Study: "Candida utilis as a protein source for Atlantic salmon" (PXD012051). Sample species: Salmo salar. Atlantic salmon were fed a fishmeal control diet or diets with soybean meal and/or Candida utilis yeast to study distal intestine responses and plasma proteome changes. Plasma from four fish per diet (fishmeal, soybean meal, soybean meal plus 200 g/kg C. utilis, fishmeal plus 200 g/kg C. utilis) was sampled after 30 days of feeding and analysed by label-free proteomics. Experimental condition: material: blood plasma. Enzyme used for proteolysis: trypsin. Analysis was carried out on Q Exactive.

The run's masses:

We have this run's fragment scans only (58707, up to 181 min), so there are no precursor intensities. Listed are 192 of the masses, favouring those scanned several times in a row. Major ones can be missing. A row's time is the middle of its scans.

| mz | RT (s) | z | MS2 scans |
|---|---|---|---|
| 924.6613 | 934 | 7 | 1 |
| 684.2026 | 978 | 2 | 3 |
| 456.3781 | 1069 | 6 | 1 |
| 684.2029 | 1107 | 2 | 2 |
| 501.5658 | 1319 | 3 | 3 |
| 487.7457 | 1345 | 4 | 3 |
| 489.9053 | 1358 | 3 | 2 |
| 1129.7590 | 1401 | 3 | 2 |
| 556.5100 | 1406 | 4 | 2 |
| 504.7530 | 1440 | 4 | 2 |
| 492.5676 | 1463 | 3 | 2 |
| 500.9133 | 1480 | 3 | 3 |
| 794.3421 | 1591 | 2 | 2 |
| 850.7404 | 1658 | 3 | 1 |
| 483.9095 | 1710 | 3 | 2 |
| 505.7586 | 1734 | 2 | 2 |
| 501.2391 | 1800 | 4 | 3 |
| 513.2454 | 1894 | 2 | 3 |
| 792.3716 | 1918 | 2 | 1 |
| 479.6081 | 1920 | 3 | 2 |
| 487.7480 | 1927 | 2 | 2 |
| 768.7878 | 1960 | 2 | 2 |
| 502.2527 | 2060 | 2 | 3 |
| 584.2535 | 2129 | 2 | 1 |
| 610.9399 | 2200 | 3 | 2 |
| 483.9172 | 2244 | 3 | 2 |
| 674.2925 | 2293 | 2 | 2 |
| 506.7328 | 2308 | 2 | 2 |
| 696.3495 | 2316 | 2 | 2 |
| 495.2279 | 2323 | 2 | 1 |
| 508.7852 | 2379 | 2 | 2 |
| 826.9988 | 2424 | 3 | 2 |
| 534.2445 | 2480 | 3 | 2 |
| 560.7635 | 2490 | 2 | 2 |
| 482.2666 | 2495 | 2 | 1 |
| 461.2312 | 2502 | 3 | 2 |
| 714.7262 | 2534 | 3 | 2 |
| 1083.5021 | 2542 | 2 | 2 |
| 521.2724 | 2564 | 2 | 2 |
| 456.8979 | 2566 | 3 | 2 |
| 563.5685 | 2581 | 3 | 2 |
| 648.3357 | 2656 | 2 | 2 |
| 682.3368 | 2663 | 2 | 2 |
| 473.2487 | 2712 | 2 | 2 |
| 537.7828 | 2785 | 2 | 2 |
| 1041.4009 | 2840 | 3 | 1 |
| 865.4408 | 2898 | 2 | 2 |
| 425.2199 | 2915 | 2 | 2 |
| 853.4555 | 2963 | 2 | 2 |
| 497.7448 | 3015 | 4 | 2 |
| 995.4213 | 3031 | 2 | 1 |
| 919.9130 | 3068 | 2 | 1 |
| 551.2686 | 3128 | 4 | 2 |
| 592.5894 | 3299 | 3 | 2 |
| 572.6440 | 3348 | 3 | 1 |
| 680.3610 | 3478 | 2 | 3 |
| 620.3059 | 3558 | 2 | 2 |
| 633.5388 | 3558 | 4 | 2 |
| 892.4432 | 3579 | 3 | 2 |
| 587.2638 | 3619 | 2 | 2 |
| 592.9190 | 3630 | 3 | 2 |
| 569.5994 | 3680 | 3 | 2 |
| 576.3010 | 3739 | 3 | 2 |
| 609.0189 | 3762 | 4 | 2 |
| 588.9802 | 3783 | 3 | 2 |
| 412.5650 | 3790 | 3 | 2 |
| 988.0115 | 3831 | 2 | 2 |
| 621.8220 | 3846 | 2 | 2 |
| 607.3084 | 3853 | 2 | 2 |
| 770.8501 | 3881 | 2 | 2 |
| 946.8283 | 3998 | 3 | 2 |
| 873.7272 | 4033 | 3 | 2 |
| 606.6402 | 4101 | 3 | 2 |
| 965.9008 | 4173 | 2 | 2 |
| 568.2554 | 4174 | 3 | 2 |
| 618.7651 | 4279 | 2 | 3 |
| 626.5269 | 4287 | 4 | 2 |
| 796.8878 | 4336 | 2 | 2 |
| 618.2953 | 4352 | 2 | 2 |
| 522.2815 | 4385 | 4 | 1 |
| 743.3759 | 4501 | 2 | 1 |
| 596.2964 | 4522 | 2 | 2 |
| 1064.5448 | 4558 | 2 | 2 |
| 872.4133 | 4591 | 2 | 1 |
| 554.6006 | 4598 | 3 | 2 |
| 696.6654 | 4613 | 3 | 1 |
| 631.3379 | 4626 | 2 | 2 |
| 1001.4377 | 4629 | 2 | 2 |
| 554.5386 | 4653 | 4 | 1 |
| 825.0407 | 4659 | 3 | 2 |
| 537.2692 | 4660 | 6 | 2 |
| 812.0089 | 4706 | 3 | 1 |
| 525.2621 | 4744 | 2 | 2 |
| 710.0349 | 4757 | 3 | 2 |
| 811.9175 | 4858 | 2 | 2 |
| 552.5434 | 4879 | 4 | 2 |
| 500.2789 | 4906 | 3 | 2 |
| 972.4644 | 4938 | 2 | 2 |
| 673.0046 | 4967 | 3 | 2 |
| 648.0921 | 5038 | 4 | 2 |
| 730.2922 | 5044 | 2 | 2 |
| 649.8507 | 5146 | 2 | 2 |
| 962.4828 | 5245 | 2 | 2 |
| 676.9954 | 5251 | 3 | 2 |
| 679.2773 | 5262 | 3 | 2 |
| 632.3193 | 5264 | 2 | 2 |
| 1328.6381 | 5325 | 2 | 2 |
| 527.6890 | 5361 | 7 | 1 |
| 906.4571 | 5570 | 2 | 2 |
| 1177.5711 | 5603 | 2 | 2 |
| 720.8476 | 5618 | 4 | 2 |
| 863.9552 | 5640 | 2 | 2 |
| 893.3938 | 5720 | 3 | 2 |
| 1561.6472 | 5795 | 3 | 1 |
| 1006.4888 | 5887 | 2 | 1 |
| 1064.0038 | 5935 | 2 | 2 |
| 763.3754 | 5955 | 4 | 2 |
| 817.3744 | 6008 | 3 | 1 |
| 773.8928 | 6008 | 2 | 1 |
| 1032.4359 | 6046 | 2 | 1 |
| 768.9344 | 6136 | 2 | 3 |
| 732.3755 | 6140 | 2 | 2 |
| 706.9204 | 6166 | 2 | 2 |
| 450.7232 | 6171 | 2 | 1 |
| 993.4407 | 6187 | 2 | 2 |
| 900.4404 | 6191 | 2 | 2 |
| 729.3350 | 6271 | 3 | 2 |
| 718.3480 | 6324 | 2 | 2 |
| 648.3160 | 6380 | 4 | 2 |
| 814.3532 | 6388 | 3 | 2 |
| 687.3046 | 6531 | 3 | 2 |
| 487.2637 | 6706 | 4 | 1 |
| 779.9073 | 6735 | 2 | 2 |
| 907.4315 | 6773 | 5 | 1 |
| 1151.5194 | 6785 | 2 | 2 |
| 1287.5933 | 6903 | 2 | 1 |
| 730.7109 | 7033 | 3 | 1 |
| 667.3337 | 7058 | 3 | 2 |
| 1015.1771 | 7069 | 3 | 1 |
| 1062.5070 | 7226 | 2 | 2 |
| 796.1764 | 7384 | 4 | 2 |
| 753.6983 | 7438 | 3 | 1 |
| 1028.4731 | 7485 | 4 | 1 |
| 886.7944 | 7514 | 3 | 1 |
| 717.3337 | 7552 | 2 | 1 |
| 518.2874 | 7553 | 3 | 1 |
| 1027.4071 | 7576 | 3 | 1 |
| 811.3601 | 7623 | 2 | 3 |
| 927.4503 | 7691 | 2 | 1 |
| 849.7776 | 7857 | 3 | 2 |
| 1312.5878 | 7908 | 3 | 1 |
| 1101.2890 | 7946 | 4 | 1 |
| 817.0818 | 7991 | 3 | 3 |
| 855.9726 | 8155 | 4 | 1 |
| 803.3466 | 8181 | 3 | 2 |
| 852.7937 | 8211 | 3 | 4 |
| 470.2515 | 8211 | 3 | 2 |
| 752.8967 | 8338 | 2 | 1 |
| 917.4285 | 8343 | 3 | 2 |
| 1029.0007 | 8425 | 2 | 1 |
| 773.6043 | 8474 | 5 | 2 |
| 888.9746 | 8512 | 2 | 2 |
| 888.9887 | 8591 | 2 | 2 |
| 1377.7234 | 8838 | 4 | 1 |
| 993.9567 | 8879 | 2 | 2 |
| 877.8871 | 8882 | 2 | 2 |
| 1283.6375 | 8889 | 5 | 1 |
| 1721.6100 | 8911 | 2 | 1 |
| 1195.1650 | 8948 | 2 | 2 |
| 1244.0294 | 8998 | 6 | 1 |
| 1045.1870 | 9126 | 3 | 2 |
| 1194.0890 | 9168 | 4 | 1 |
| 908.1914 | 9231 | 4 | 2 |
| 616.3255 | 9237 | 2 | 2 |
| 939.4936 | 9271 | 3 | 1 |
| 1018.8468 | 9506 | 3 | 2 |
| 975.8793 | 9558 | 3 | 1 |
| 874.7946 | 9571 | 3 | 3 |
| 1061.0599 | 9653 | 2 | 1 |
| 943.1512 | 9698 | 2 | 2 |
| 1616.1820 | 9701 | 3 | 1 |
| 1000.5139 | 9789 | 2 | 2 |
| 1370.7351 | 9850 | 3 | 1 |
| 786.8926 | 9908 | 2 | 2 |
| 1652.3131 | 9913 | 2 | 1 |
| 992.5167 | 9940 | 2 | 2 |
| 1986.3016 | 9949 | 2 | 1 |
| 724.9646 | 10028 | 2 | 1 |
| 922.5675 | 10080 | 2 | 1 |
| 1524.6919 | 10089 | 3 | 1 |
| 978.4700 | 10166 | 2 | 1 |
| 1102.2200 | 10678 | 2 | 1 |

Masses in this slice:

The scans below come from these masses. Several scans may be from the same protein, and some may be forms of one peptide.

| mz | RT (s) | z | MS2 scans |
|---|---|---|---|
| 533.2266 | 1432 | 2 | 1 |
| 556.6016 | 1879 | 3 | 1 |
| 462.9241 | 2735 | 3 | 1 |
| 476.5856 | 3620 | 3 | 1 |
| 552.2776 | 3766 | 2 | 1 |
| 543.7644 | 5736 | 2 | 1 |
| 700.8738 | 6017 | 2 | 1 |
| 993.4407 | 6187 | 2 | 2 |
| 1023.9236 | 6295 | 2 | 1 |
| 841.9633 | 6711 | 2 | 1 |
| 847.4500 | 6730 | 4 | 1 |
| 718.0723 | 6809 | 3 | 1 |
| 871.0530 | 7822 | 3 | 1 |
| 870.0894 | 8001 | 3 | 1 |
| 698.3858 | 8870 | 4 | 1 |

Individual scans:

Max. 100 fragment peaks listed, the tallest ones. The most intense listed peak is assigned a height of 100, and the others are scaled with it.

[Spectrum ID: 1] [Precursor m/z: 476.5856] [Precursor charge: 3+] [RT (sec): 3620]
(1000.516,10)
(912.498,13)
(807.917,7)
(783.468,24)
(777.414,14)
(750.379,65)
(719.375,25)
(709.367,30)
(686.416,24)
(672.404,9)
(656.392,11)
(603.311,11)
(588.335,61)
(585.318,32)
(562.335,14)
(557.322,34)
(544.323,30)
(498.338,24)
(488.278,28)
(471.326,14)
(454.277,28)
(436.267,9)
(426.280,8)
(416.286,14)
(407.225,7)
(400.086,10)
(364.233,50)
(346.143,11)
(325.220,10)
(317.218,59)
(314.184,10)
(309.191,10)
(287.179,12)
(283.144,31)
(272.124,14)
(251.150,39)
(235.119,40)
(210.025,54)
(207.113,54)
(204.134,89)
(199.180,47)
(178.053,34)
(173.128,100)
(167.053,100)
Putative IDs:
  LLHPTM[+15.9949]MGDVLGK (prob. 98%)
Identified fragments: 204.134 (y2 +GK), 317.218 (y3 +L), 416.286 (y4 +V), 588.335 (y6 +GD), 719.375 (y7 +M), 364.233 (b3 +LLH), 562.335 (b5 +PT), 709.367 (b6 +M[+15.9949]), 1000.516 (y10-64), 544.323 (b5-18), 199.180 (a2), 272.124 (internal GDV), 346.143 (internal PTM[+15.9949])

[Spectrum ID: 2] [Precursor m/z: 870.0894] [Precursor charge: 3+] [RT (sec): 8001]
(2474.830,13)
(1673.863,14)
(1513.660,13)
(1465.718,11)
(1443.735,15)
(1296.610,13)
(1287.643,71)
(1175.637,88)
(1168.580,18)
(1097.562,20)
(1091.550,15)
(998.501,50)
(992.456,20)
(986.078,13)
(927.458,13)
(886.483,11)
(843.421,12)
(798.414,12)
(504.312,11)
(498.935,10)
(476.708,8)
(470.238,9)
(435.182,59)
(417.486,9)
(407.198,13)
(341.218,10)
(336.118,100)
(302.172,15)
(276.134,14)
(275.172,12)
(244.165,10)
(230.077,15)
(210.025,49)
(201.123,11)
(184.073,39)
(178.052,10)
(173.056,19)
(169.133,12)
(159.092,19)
Putative IDs:
  GGDSSTQSTIMVFQAVAEYMTKAGK with an M+1 precursor (prob. 90%)
Identified fragments: 275.172 (y3 +AGK), 504.312 (y5 +TK), 798.414 (y7 +YM), 927.458 (y8 +E), 998.501 (y9 +A), 1097.562 (y10 +V), 1168.580 (y11 +A), 1443.735 (y13 +FQ), 1673.863 (y15 +MV), 230.077 (b3 +GGD), 302.172 (internal STI)

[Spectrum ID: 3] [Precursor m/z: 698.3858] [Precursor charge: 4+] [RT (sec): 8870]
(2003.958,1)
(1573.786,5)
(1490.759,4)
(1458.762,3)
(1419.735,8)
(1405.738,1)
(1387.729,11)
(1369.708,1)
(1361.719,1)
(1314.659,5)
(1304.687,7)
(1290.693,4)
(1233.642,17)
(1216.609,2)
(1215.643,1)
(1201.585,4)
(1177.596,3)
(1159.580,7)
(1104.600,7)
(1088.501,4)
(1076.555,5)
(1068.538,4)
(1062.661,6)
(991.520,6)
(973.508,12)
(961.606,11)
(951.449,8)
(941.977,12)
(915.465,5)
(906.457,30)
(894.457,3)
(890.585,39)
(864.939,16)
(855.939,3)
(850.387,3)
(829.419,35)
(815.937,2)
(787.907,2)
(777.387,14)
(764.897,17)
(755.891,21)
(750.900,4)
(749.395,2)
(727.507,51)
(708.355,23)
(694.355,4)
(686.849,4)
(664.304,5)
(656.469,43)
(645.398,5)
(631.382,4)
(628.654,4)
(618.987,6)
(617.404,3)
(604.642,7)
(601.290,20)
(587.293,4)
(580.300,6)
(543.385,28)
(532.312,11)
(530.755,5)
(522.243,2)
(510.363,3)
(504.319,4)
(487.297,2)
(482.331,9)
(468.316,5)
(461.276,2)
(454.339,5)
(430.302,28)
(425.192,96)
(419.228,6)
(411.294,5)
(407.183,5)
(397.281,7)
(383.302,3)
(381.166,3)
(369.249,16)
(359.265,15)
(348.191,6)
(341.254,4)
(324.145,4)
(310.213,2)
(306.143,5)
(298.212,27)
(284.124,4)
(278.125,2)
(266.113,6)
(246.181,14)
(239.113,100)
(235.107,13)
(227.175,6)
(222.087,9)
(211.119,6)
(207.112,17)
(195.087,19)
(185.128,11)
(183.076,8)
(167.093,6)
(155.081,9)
Putative IDs:
  THWPVSENHLLTLEATAYALLALVK (prob. 99%)
Identified fragments: 246.181 (y2 +VK), 359.265 (y3 +L), 430.302 (y4 +A), 543.385 (y5 +L), 656.469 (y6 +L), 727.507 (y7 +A), 961.606 (y9 +AY), 1062.661 (y10 +T), 239.113 (b2 +TH), 425.192 (b3 +W), 522.243 (b4 +P), 601.290 (b10^2+), 1314.659 (b11 +L), 764.897 (b13^2+ +TL), 829.419 (b14^2+ +E), 864.939 (b15^2+ +A), 915.465 (b16^2+ +T), 341.254 (y3-18), 407.183 (b3-18), 755.891 (b13-18^2+), 855.939 (b15-18^2+), 906.457 (b16-18^2+), 941.977 (b17-18^2+), 211.119 (a2), 185.128 (internal AL), 207.112 (internal AY-28), 227.175 (internal LL), 235.107 (internal AY), 298.212 (internal ALL), 306.143 (internal AYA), 324.145 (internal HW), 348.191 (internal YAL), 369.249 (internal ALLA), 397.281 (internal LALV), 411.294 (internal LLAL), 419.228 (internal AYAL), 461.276 (internal YALL), 664.304 (internal PVSENH)

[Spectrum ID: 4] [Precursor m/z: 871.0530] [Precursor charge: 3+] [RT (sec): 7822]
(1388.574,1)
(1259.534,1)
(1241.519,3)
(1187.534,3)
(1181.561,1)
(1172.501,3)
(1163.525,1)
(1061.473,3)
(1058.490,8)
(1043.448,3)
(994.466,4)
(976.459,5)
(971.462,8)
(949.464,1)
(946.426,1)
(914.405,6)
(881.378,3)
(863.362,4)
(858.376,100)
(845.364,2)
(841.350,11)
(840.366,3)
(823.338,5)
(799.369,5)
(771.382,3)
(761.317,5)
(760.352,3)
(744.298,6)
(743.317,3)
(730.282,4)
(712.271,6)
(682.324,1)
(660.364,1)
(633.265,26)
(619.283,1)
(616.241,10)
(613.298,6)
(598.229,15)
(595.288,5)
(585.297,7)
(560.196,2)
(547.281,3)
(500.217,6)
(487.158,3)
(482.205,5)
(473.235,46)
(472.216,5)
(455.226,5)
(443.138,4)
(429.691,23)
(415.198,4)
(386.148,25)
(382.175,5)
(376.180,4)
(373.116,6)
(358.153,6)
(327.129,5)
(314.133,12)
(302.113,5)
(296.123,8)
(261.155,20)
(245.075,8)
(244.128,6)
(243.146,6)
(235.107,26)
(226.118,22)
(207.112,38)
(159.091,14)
Putative IDs:
  SFFPESWLWDEESLPQC[+57.0215]PDNK (prob. 99%)
Identified fragments: 261.155 (y2 +NK), 376.180 (y3 +D), 473.235 (y4 +P), 633.265 (y5 +C[+57.0215]), 761.317 (y6 +Q), 858.376 (y7 +P), 429.691 (y7^2+), 971.462 (y8 +L), 1058.490 (y9 +S), 1187.534 (y10 +E), 235.107 (b2 +SF), 382.175 (b3 +F), 881.378 (b7), 994.466 (b8 +L), 243.146 (y2-18), 244.128 (y2-17), 455.226 (y4-18), 616.241 (y5-17), 743.317 (y6-18), 744.298 (y6-17), 840.366 (y7-18), 841.350 (y7-17), 863.362 (b7-18), 976.459 (b8-18), 207.112 (a2), 226.118 (internal PQ), 245.075 (internal DE), 296.123 (internal PES-18), 302.113 (internal WD), 314.133 (internal PES), 327.129 (internal PDN), 373.116 (internal C[+57.0215]PD), 386.148 (internal PQC[+57.0215]), 415.198 (internal LWD), 487.158 (internal C[+57.0215]PDN), 500.217 (internal PESW), 560.196 (internal WDEE), 598.229 (internal PQC[+57.0215]PD), 613.298 (internal PESWL), 712.271 (internal PQC[+57.0215]PDN), 159.091 (immonium W)

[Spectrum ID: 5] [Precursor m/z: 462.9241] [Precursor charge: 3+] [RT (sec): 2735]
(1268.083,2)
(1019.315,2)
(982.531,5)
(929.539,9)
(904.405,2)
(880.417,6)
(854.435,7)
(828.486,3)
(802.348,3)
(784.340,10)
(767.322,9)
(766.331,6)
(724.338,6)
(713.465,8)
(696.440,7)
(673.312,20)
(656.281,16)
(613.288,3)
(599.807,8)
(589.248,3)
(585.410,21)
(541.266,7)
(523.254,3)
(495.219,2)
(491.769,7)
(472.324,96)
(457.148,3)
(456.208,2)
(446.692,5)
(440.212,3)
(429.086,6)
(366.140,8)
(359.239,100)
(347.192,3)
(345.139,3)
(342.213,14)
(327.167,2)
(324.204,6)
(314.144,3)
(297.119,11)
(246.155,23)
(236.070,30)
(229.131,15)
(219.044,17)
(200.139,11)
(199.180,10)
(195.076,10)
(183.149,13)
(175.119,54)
Putative IDs:
  EEAKTDQLILAR (prob. 99%)
Identified fragments: 175.119 (y1 +R), 246.155 (y2 +A), 359.239 (y3 +L), 472.324 (y4 +I), 585.410 (y5 +L), 713.465 (y6 +Q), 828.486 (y7 +D), 929.539 (y8 +T), 802.348 (b7), 229.131 (y2-17), 342.213 (y3-17), 696.440 (y6-17), 440.212 (b4-18), 541.266 (b5-18), 656.281 (b6-18), 784.340 (b7-18), 200.139 (internal AK), 345.139 (internal TDQ)

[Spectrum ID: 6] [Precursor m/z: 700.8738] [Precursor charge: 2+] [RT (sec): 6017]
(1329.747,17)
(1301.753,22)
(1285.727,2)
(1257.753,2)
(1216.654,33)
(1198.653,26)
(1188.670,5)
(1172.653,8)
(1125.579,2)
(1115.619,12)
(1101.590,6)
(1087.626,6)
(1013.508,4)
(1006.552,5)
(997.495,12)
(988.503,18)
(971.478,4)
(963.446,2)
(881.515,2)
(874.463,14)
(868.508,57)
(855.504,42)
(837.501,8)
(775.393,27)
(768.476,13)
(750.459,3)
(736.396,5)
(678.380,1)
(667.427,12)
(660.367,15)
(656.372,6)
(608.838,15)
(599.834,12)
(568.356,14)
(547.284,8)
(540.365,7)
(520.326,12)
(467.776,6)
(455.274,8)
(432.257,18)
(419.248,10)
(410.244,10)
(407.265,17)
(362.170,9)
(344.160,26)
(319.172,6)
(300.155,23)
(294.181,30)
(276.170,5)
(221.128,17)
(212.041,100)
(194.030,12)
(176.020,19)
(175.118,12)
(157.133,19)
Putative IDs:
  AIDLNVDIDISGR (prob. 99%)
Identified fragments: 175.118 (y1 +R), 319.172 (y3 +SG), 432.257 (y4 +I), 547.284 (y5 +D), 660.367 (y6 +I), 775.393 (y7 +D), 874.463 (y8 +V), 988.503 (y9 +N), 1101.590 (y10 +L), 300.155 (b3 +AID), 971.478 (y9-17), 157.133 (a2)

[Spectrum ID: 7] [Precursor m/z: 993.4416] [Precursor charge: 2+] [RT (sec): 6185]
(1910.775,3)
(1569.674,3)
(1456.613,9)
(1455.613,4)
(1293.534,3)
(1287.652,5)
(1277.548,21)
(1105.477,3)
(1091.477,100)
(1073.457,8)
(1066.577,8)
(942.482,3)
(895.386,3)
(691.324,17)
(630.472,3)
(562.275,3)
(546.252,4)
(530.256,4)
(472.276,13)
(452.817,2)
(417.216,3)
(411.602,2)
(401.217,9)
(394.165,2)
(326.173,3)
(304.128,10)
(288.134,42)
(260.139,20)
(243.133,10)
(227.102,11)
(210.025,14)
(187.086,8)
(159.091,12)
Putative IDs:
  TWIEYW[+15.9949]PTSDEC[+57.0215]NIR (prob. 60%)
Identified fragments: 562.275 (y4), 691.324 (y5 +E), 1091.477 (y9), 546.252 (y9^2+), 1293.534 (y10 +W[+15.9949]), 1456.613 (y11 +Y), 288.134 (b2 +TW), 401.217 (b3 +I), 530.256 (b4 +E), 895.386 (b6 +YW[+15.9949]), 1073.457 (y9-18), 1277.548 (b10-18), 260.139 (a2), 243.133 (internal IE), 159.091 (immonium W)

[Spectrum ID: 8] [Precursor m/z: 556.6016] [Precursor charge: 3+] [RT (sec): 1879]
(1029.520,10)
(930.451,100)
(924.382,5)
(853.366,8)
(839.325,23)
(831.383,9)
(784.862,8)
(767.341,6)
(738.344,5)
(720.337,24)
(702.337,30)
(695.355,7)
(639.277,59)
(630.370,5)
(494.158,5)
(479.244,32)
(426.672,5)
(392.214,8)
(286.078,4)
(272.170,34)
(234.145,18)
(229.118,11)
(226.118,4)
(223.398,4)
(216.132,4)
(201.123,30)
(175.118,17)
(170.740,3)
Putative IDs:
  VELRETSDVC[+57.0215]SSASK (prob. 99%)
Identified fragments: 234.145 (y2 +SK), 392.214 (y4 +SA), 479.244 (y5 +S), 639.277 (y6 +C[+57.0215]), 738.344 (y7 +V), 853.366 (y8 +D), 720.337 (y13^2+), 784.862 (y14^2+ +E), 229.118 (b2 +VE), 930.451 (b8), 1029.520 (b9 +V), 216.132 (y2-18), 201.123 (a2)

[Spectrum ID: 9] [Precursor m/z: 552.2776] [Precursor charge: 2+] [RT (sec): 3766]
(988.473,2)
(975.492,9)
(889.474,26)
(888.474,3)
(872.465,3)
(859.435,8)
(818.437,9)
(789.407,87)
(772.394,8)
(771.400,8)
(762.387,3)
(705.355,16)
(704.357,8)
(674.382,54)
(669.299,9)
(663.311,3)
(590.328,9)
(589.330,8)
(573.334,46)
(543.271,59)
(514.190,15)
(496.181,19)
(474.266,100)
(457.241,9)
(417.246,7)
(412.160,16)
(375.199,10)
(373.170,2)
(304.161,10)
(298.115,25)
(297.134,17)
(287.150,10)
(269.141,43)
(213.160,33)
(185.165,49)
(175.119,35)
Putative IDs:
  QWDTVGLER (prob. 99%)
Identified fragments: 175.119 (y1 +R), 304.161 (y2 +E), 417.246 (y3 +L), 474.266 (y4 +G), 573.334 (y5 +V), 674.382 (y6 +T), 789.407 (y7 +D), 975.492 (y8 +W), 457.241 (y4-17), 771.400 (y7-18), 297.134 (b2-18), 298.115 (b2-17), 412.160 (b3-18), 514.190 (b4-17), 669.299 (b6-18), 287.150 (a2), 543.271 (prec-18^2+), 373.170 (internal DTVG)
Likely interfering peptide: LVAIDLTNNK (2+), giving 213.160 (b2), 375.199 (y3), 589.330 (y5), 704.357 (y6), 888.474 (y8)

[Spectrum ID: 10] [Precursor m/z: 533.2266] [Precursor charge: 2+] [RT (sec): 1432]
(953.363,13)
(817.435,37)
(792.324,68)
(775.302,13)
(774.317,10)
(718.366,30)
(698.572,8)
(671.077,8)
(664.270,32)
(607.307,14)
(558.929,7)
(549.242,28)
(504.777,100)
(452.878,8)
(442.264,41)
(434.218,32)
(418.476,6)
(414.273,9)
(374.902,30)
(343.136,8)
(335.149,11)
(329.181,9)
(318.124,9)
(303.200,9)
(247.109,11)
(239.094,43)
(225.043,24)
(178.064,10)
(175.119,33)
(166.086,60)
Putative IDs:
  LC[+57.0215]QDDVC[+57.0215]R (prob. 99%)
Identified fragments: 175.119 (y1 +R), 335.149 (y2 +C[+57.0215]), 434.218 (y3 +V), 549.242 (y4 +D), 664.270 (y5 +D), 792.324 (y6 +Q), 318.124 (y2-17), 774.317 (y6-18), 775.302 (y6-17)

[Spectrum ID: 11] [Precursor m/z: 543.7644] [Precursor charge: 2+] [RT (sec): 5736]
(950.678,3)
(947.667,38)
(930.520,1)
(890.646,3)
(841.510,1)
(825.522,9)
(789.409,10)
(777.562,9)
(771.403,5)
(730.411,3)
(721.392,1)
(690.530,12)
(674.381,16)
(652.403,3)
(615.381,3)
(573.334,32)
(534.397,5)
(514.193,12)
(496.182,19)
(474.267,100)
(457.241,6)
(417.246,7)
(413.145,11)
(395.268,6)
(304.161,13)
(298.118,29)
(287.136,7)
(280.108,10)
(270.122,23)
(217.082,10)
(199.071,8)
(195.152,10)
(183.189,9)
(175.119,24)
Relative to scan 9, the neutral mass is about 17.03 Da lighter. Shared peaks include that scan's y1, y2, y3, y4, y5, y6 and y7.
Putative IDs:
  [-17.0265]-QWDTVGLER (prob. 99%)
Identified fragments: 175.119 (y1 +R), 304.161 (y2 +E), 417.246 (y3 +L), 474.267 (y4 +G), 573.334 (y5 +V), 674.381 (y6 +T), 789.409 (y7 +D), 298.118 (b2 +[-17.0265]-QW), 413.145 (b3 +D), 514.193 (b4 +T), 287.136 (y2-17), 457.241 (y4-17), 771.403 (y7-18), 280.108 (b2-18), 496.182 (b4-18), 270.122 (a2), 199.071 (internal DT-18), 217.082 (internal DT)

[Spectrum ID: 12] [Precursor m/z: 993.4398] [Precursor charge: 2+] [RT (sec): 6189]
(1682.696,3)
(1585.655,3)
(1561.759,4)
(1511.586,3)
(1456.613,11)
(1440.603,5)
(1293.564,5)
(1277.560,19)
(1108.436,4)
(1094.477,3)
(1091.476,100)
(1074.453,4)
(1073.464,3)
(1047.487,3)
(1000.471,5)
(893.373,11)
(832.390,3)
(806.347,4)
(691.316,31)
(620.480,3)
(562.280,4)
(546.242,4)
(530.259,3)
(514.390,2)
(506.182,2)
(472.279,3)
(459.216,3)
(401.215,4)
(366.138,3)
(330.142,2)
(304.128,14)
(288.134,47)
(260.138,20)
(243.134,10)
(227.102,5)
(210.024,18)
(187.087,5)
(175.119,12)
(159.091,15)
Putative IDs:
  TWIEYW[+15.9949]PTSDEC[+57.0215]NIR (prob. 70%)
Identified fragments: 175.119 (y1 +R), 562.280 (y4 +C[+57.0215]NI), 691.316 (y5 +E), 806.347 (y6 +D), 893.373 (y7 +S), 1091.476 (y9 +PT), 546.242 (y9^2+), 1456.613 (y11 +YW[+15.9949]), 1585.655 (y12 +E), 288.134 (b2 +TW), 401.215 (b3 +I), 530.259 (b4 +E), 1073.464 (y9-18), 1074.453 (y9-17), 260.138 (a2), 243.134 (internal IE), 159.091 (immonium W)

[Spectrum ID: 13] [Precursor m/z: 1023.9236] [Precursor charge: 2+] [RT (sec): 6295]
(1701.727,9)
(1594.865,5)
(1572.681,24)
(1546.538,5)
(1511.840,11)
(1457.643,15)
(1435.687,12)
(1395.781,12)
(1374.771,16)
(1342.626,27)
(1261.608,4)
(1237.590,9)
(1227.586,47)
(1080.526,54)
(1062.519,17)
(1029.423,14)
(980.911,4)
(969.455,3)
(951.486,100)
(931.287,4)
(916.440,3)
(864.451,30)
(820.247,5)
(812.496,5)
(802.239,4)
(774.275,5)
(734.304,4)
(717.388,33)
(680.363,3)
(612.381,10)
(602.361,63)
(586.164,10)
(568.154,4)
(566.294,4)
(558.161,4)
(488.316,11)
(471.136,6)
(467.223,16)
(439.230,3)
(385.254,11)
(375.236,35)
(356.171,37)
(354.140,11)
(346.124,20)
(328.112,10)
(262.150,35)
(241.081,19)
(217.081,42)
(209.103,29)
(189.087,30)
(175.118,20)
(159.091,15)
Putative IDs:
  SEEEDDDFESFDNIISR (prob. 99%)
Identified fragments: 175.118 (y1 +R), 262.150 (y2 +S), 375.236 (y3 +I), 488.316 (y4 +I), 602.361 (y5 +N), 717.388 (y6 +D), 864.451 (y7 +F), 951.486 (y8 +S), 1080.526 (y9 +E), 1227.586 (y10 +F), 1342.626 (y11 +D), 1457.643 (y12 +D), 1572.681 (y13 +D), 1701.727 (y14 +E), 217.081 (b2 +SE), 346.124 (b3 +E), 820.247 (b7), 1062.519 (y9-18), 328.112 (b3-18), 802.239 (b7-18), 189.087 (a2)

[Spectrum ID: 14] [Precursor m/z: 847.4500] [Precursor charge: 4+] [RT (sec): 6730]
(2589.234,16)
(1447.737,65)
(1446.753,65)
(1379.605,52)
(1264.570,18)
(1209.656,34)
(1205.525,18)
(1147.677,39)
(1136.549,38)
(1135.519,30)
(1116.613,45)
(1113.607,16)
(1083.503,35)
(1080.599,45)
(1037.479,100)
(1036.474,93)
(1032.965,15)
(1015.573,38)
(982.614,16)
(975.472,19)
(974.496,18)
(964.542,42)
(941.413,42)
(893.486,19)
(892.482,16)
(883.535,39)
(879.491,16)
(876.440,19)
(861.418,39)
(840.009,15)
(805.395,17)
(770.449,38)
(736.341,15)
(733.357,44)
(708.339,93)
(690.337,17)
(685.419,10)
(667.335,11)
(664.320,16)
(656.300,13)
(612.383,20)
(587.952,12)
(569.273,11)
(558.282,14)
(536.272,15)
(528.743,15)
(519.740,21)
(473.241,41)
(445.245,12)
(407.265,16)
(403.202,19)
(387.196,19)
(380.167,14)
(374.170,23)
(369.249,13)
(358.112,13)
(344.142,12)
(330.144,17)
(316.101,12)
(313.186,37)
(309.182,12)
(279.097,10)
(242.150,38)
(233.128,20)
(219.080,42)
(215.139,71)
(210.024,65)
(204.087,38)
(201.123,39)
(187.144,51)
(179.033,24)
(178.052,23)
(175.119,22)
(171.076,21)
Putative IDs:
  NQHLTNPYSVAMTSYALAFKGQLNKSILFK with an M+2 precursor (prob. 75%)
  NQHLTNPYSVAMTSYALAFKGQLN[+0.9840]KSILFK with an M+1 precursor (prob. 10%)
A deamidated peptide is hard to tell from a heavier isotope of the unmodified one.
Identified fragments for the leading candidate: 407.265 (y3 +LFK), 1147.677 (y10), 964.542 (y17^2+), 1080.599 (y19^2+ +MT), 1446.753 (y26^2+), 380.167 (b3 +NQH), 708.339 (b6 +LTN), 805.395 (b7 +P), 403.202 (b7^2+), 690.337 (b6-18), 1037.479 (b9-18), 519.740 (b9-17^2+), 1136.549 (b10-18), 569.273 (b10-17^2+)

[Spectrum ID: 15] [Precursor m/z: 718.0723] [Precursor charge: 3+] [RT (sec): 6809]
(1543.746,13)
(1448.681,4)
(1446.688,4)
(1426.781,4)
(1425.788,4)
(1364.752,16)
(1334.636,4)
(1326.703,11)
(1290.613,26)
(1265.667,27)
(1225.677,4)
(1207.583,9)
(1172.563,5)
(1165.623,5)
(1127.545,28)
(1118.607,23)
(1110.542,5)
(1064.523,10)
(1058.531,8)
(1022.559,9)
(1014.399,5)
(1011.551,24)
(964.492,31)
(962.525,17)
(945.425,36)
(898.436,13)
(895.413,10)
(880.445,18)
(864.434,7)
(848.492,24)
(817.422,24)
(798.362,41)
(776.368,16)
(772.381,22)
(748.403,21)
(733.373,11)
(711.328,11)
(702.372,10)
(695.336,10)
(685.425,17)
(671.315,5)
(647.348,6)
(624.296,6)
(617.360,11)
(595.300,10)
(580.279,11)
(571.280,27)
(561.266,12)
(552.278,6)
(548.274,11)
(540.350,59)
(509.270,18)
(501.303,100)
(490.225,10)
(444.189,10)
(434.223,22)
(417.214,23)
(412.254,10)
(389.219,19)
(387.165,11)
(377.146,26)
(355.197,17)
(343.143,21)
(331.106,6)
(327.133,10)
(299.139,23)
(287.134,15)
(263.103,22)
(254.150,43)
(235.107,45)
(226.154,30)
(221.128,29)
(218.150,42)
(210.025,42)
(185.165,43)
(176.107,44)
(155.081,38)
Putative IDs:
  GTGQGVLLVTTLYYAIPKEK with an M+1 precursor (prob. 70%)
Identified fragments: 501.303 (y4), 685.425 (y6 +AI), 848.492 (y7 +Y), 1011.551 (y8 +Y), 1225.677 (y10 +TL), 1425.788 (y12 +VT), 327.133 (b4-17), 1426.781 (y12 iso1)

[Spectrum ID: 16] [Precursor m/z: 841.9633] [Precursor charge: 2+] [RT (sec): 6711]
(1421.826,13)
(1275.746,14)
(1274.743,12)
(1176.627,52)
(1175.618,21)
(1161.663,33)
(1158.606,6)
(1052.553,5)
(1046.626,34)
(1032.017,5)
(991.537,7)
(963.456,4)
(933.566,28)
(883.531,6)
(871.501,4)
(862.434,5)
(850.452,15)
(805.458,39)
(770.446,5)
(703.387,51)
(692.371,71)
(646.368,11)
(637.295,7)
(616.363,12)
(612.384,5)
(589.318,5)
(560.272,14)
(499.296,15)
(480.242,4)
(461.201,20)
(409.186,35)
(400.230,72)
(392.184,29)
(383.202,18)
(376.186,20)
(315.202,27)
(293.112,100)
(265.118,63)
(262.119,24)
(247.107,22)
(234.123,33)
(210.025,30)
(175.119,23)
Putative IDs:
  NFFLDLKLPYSAVR (prob. 99%)
Identified fragments: 175.119 (y1 +R), 692.371 (y6), 805.458 (y7 +L), 1046.626 (y9 +LK), 1161.663 (y10 +D), 1274.743 (y11 +L), 1421.826 (y12 +F), 262.119 (b2 +NF), 409.186 (b3 +F), 637.295 (b5 +LD), 234.123 (a2), 376.186 (internal FLD), 1275.746 (y11 iso1)
Likely interfering peptide: EYVLPSFEVSLTPAK (2+), giving 293.112 (b2), 315.202 (y3), 392.184 (b3), 616.363 (y6), 991.537 (y9)

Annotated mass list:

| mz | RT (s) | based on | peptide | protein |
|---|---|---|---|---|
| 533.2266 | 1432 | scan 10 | LC[+57.0215]QDDVC[+57.0215]R | Complement C3 isoform X1 (A0A1S3L7F1) |
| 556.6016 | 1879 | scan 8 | VELRETSDVC[+57.0215]SSASK | Complement C3 isoform X1 (A0A1S3L7F1) |
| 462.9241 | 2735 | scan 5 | EEAKTDQLILAR | Complement C3 isoform X1 (A0A1S3L7F1) |
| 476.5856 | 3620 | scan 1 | LLHPTM[+15.9949]MGDVLGK | Complement C3 isoform X1 (A0A1S3L7F1) |
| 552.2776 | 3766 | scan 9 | QWDTVGLER | Complement C3 isoform X1 (A0A1S3L7F1) |
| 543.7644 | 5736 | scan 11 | [-17.0265]-QWDTVGLER | Complement C3 isoform X1 (A0A1S3L7F1) |
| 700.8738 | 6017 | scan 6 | AIDLNVDIDISGR | Complement C3 isoform X1 (A0A1S3L7F1) |
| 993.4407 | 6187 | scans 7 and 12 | TWIEYW[+15.9949]PTSDEC[+57.0215]NIR (uncertain) | Complement C3 isoform X1 (A0A1S3L7F1), if the peptide is right |
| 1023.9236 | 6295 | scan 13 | SEEEDDDFESFDNIISR | Complement C3 isoform X1 (A0A1S3L7F1) |
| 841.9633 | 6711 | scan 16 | NFFLDLKLPYSAVR | Complement C3 isoform X1 (A0A1S3L7F1) |
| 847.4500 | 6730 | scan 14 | NQHLTNPYSVAMTSYALAFKGQLNKSILFK with an M+2 precursor (uncertain) | Complement C3 isoform X1 (A0A1S3L7F1) |
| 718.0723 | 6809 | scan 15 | GTGQGVLLVTTLYYAIPKEK with an M+1 precursor (uncertain) | Complement C3 isoform X1 (A0A1S3L7F1), if the peptide is right |
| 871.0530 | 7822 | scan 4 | SFFPESWLWDEESLPQC[+57.0215]PDNK | Complement C3 isoform X1 (A0A1S3L7F1) |
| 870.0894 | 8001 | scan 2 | GGDSSTQSTIMVFQAVAEYMTKAGK with an M+1 precursor | Complement C3 isoform X1 (A0A1S3L7F1) |
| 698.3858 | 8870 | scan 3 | THWPVSENHLLTLEATAYALLALVK | Complement C3 isoform X1 (A0A1S3L7F1) |

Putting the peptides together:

- Scans 1, 2, 3, 4, 5, 6, 8, 9, 10, 11, 13, 14 and 16: 12 peptides of Complement C3 isoform X1 (LOC106564830, A0A1S3L7F1). These scans cover residues 728-777, 821-834, 856-870, 1023-1031, 1114-1126, 1171-1200, 1207-1231, 1253-1277, 1280-1292 and 1493-1500 of its 1652 residues. Scans 7, 12 and 15 may belong here too.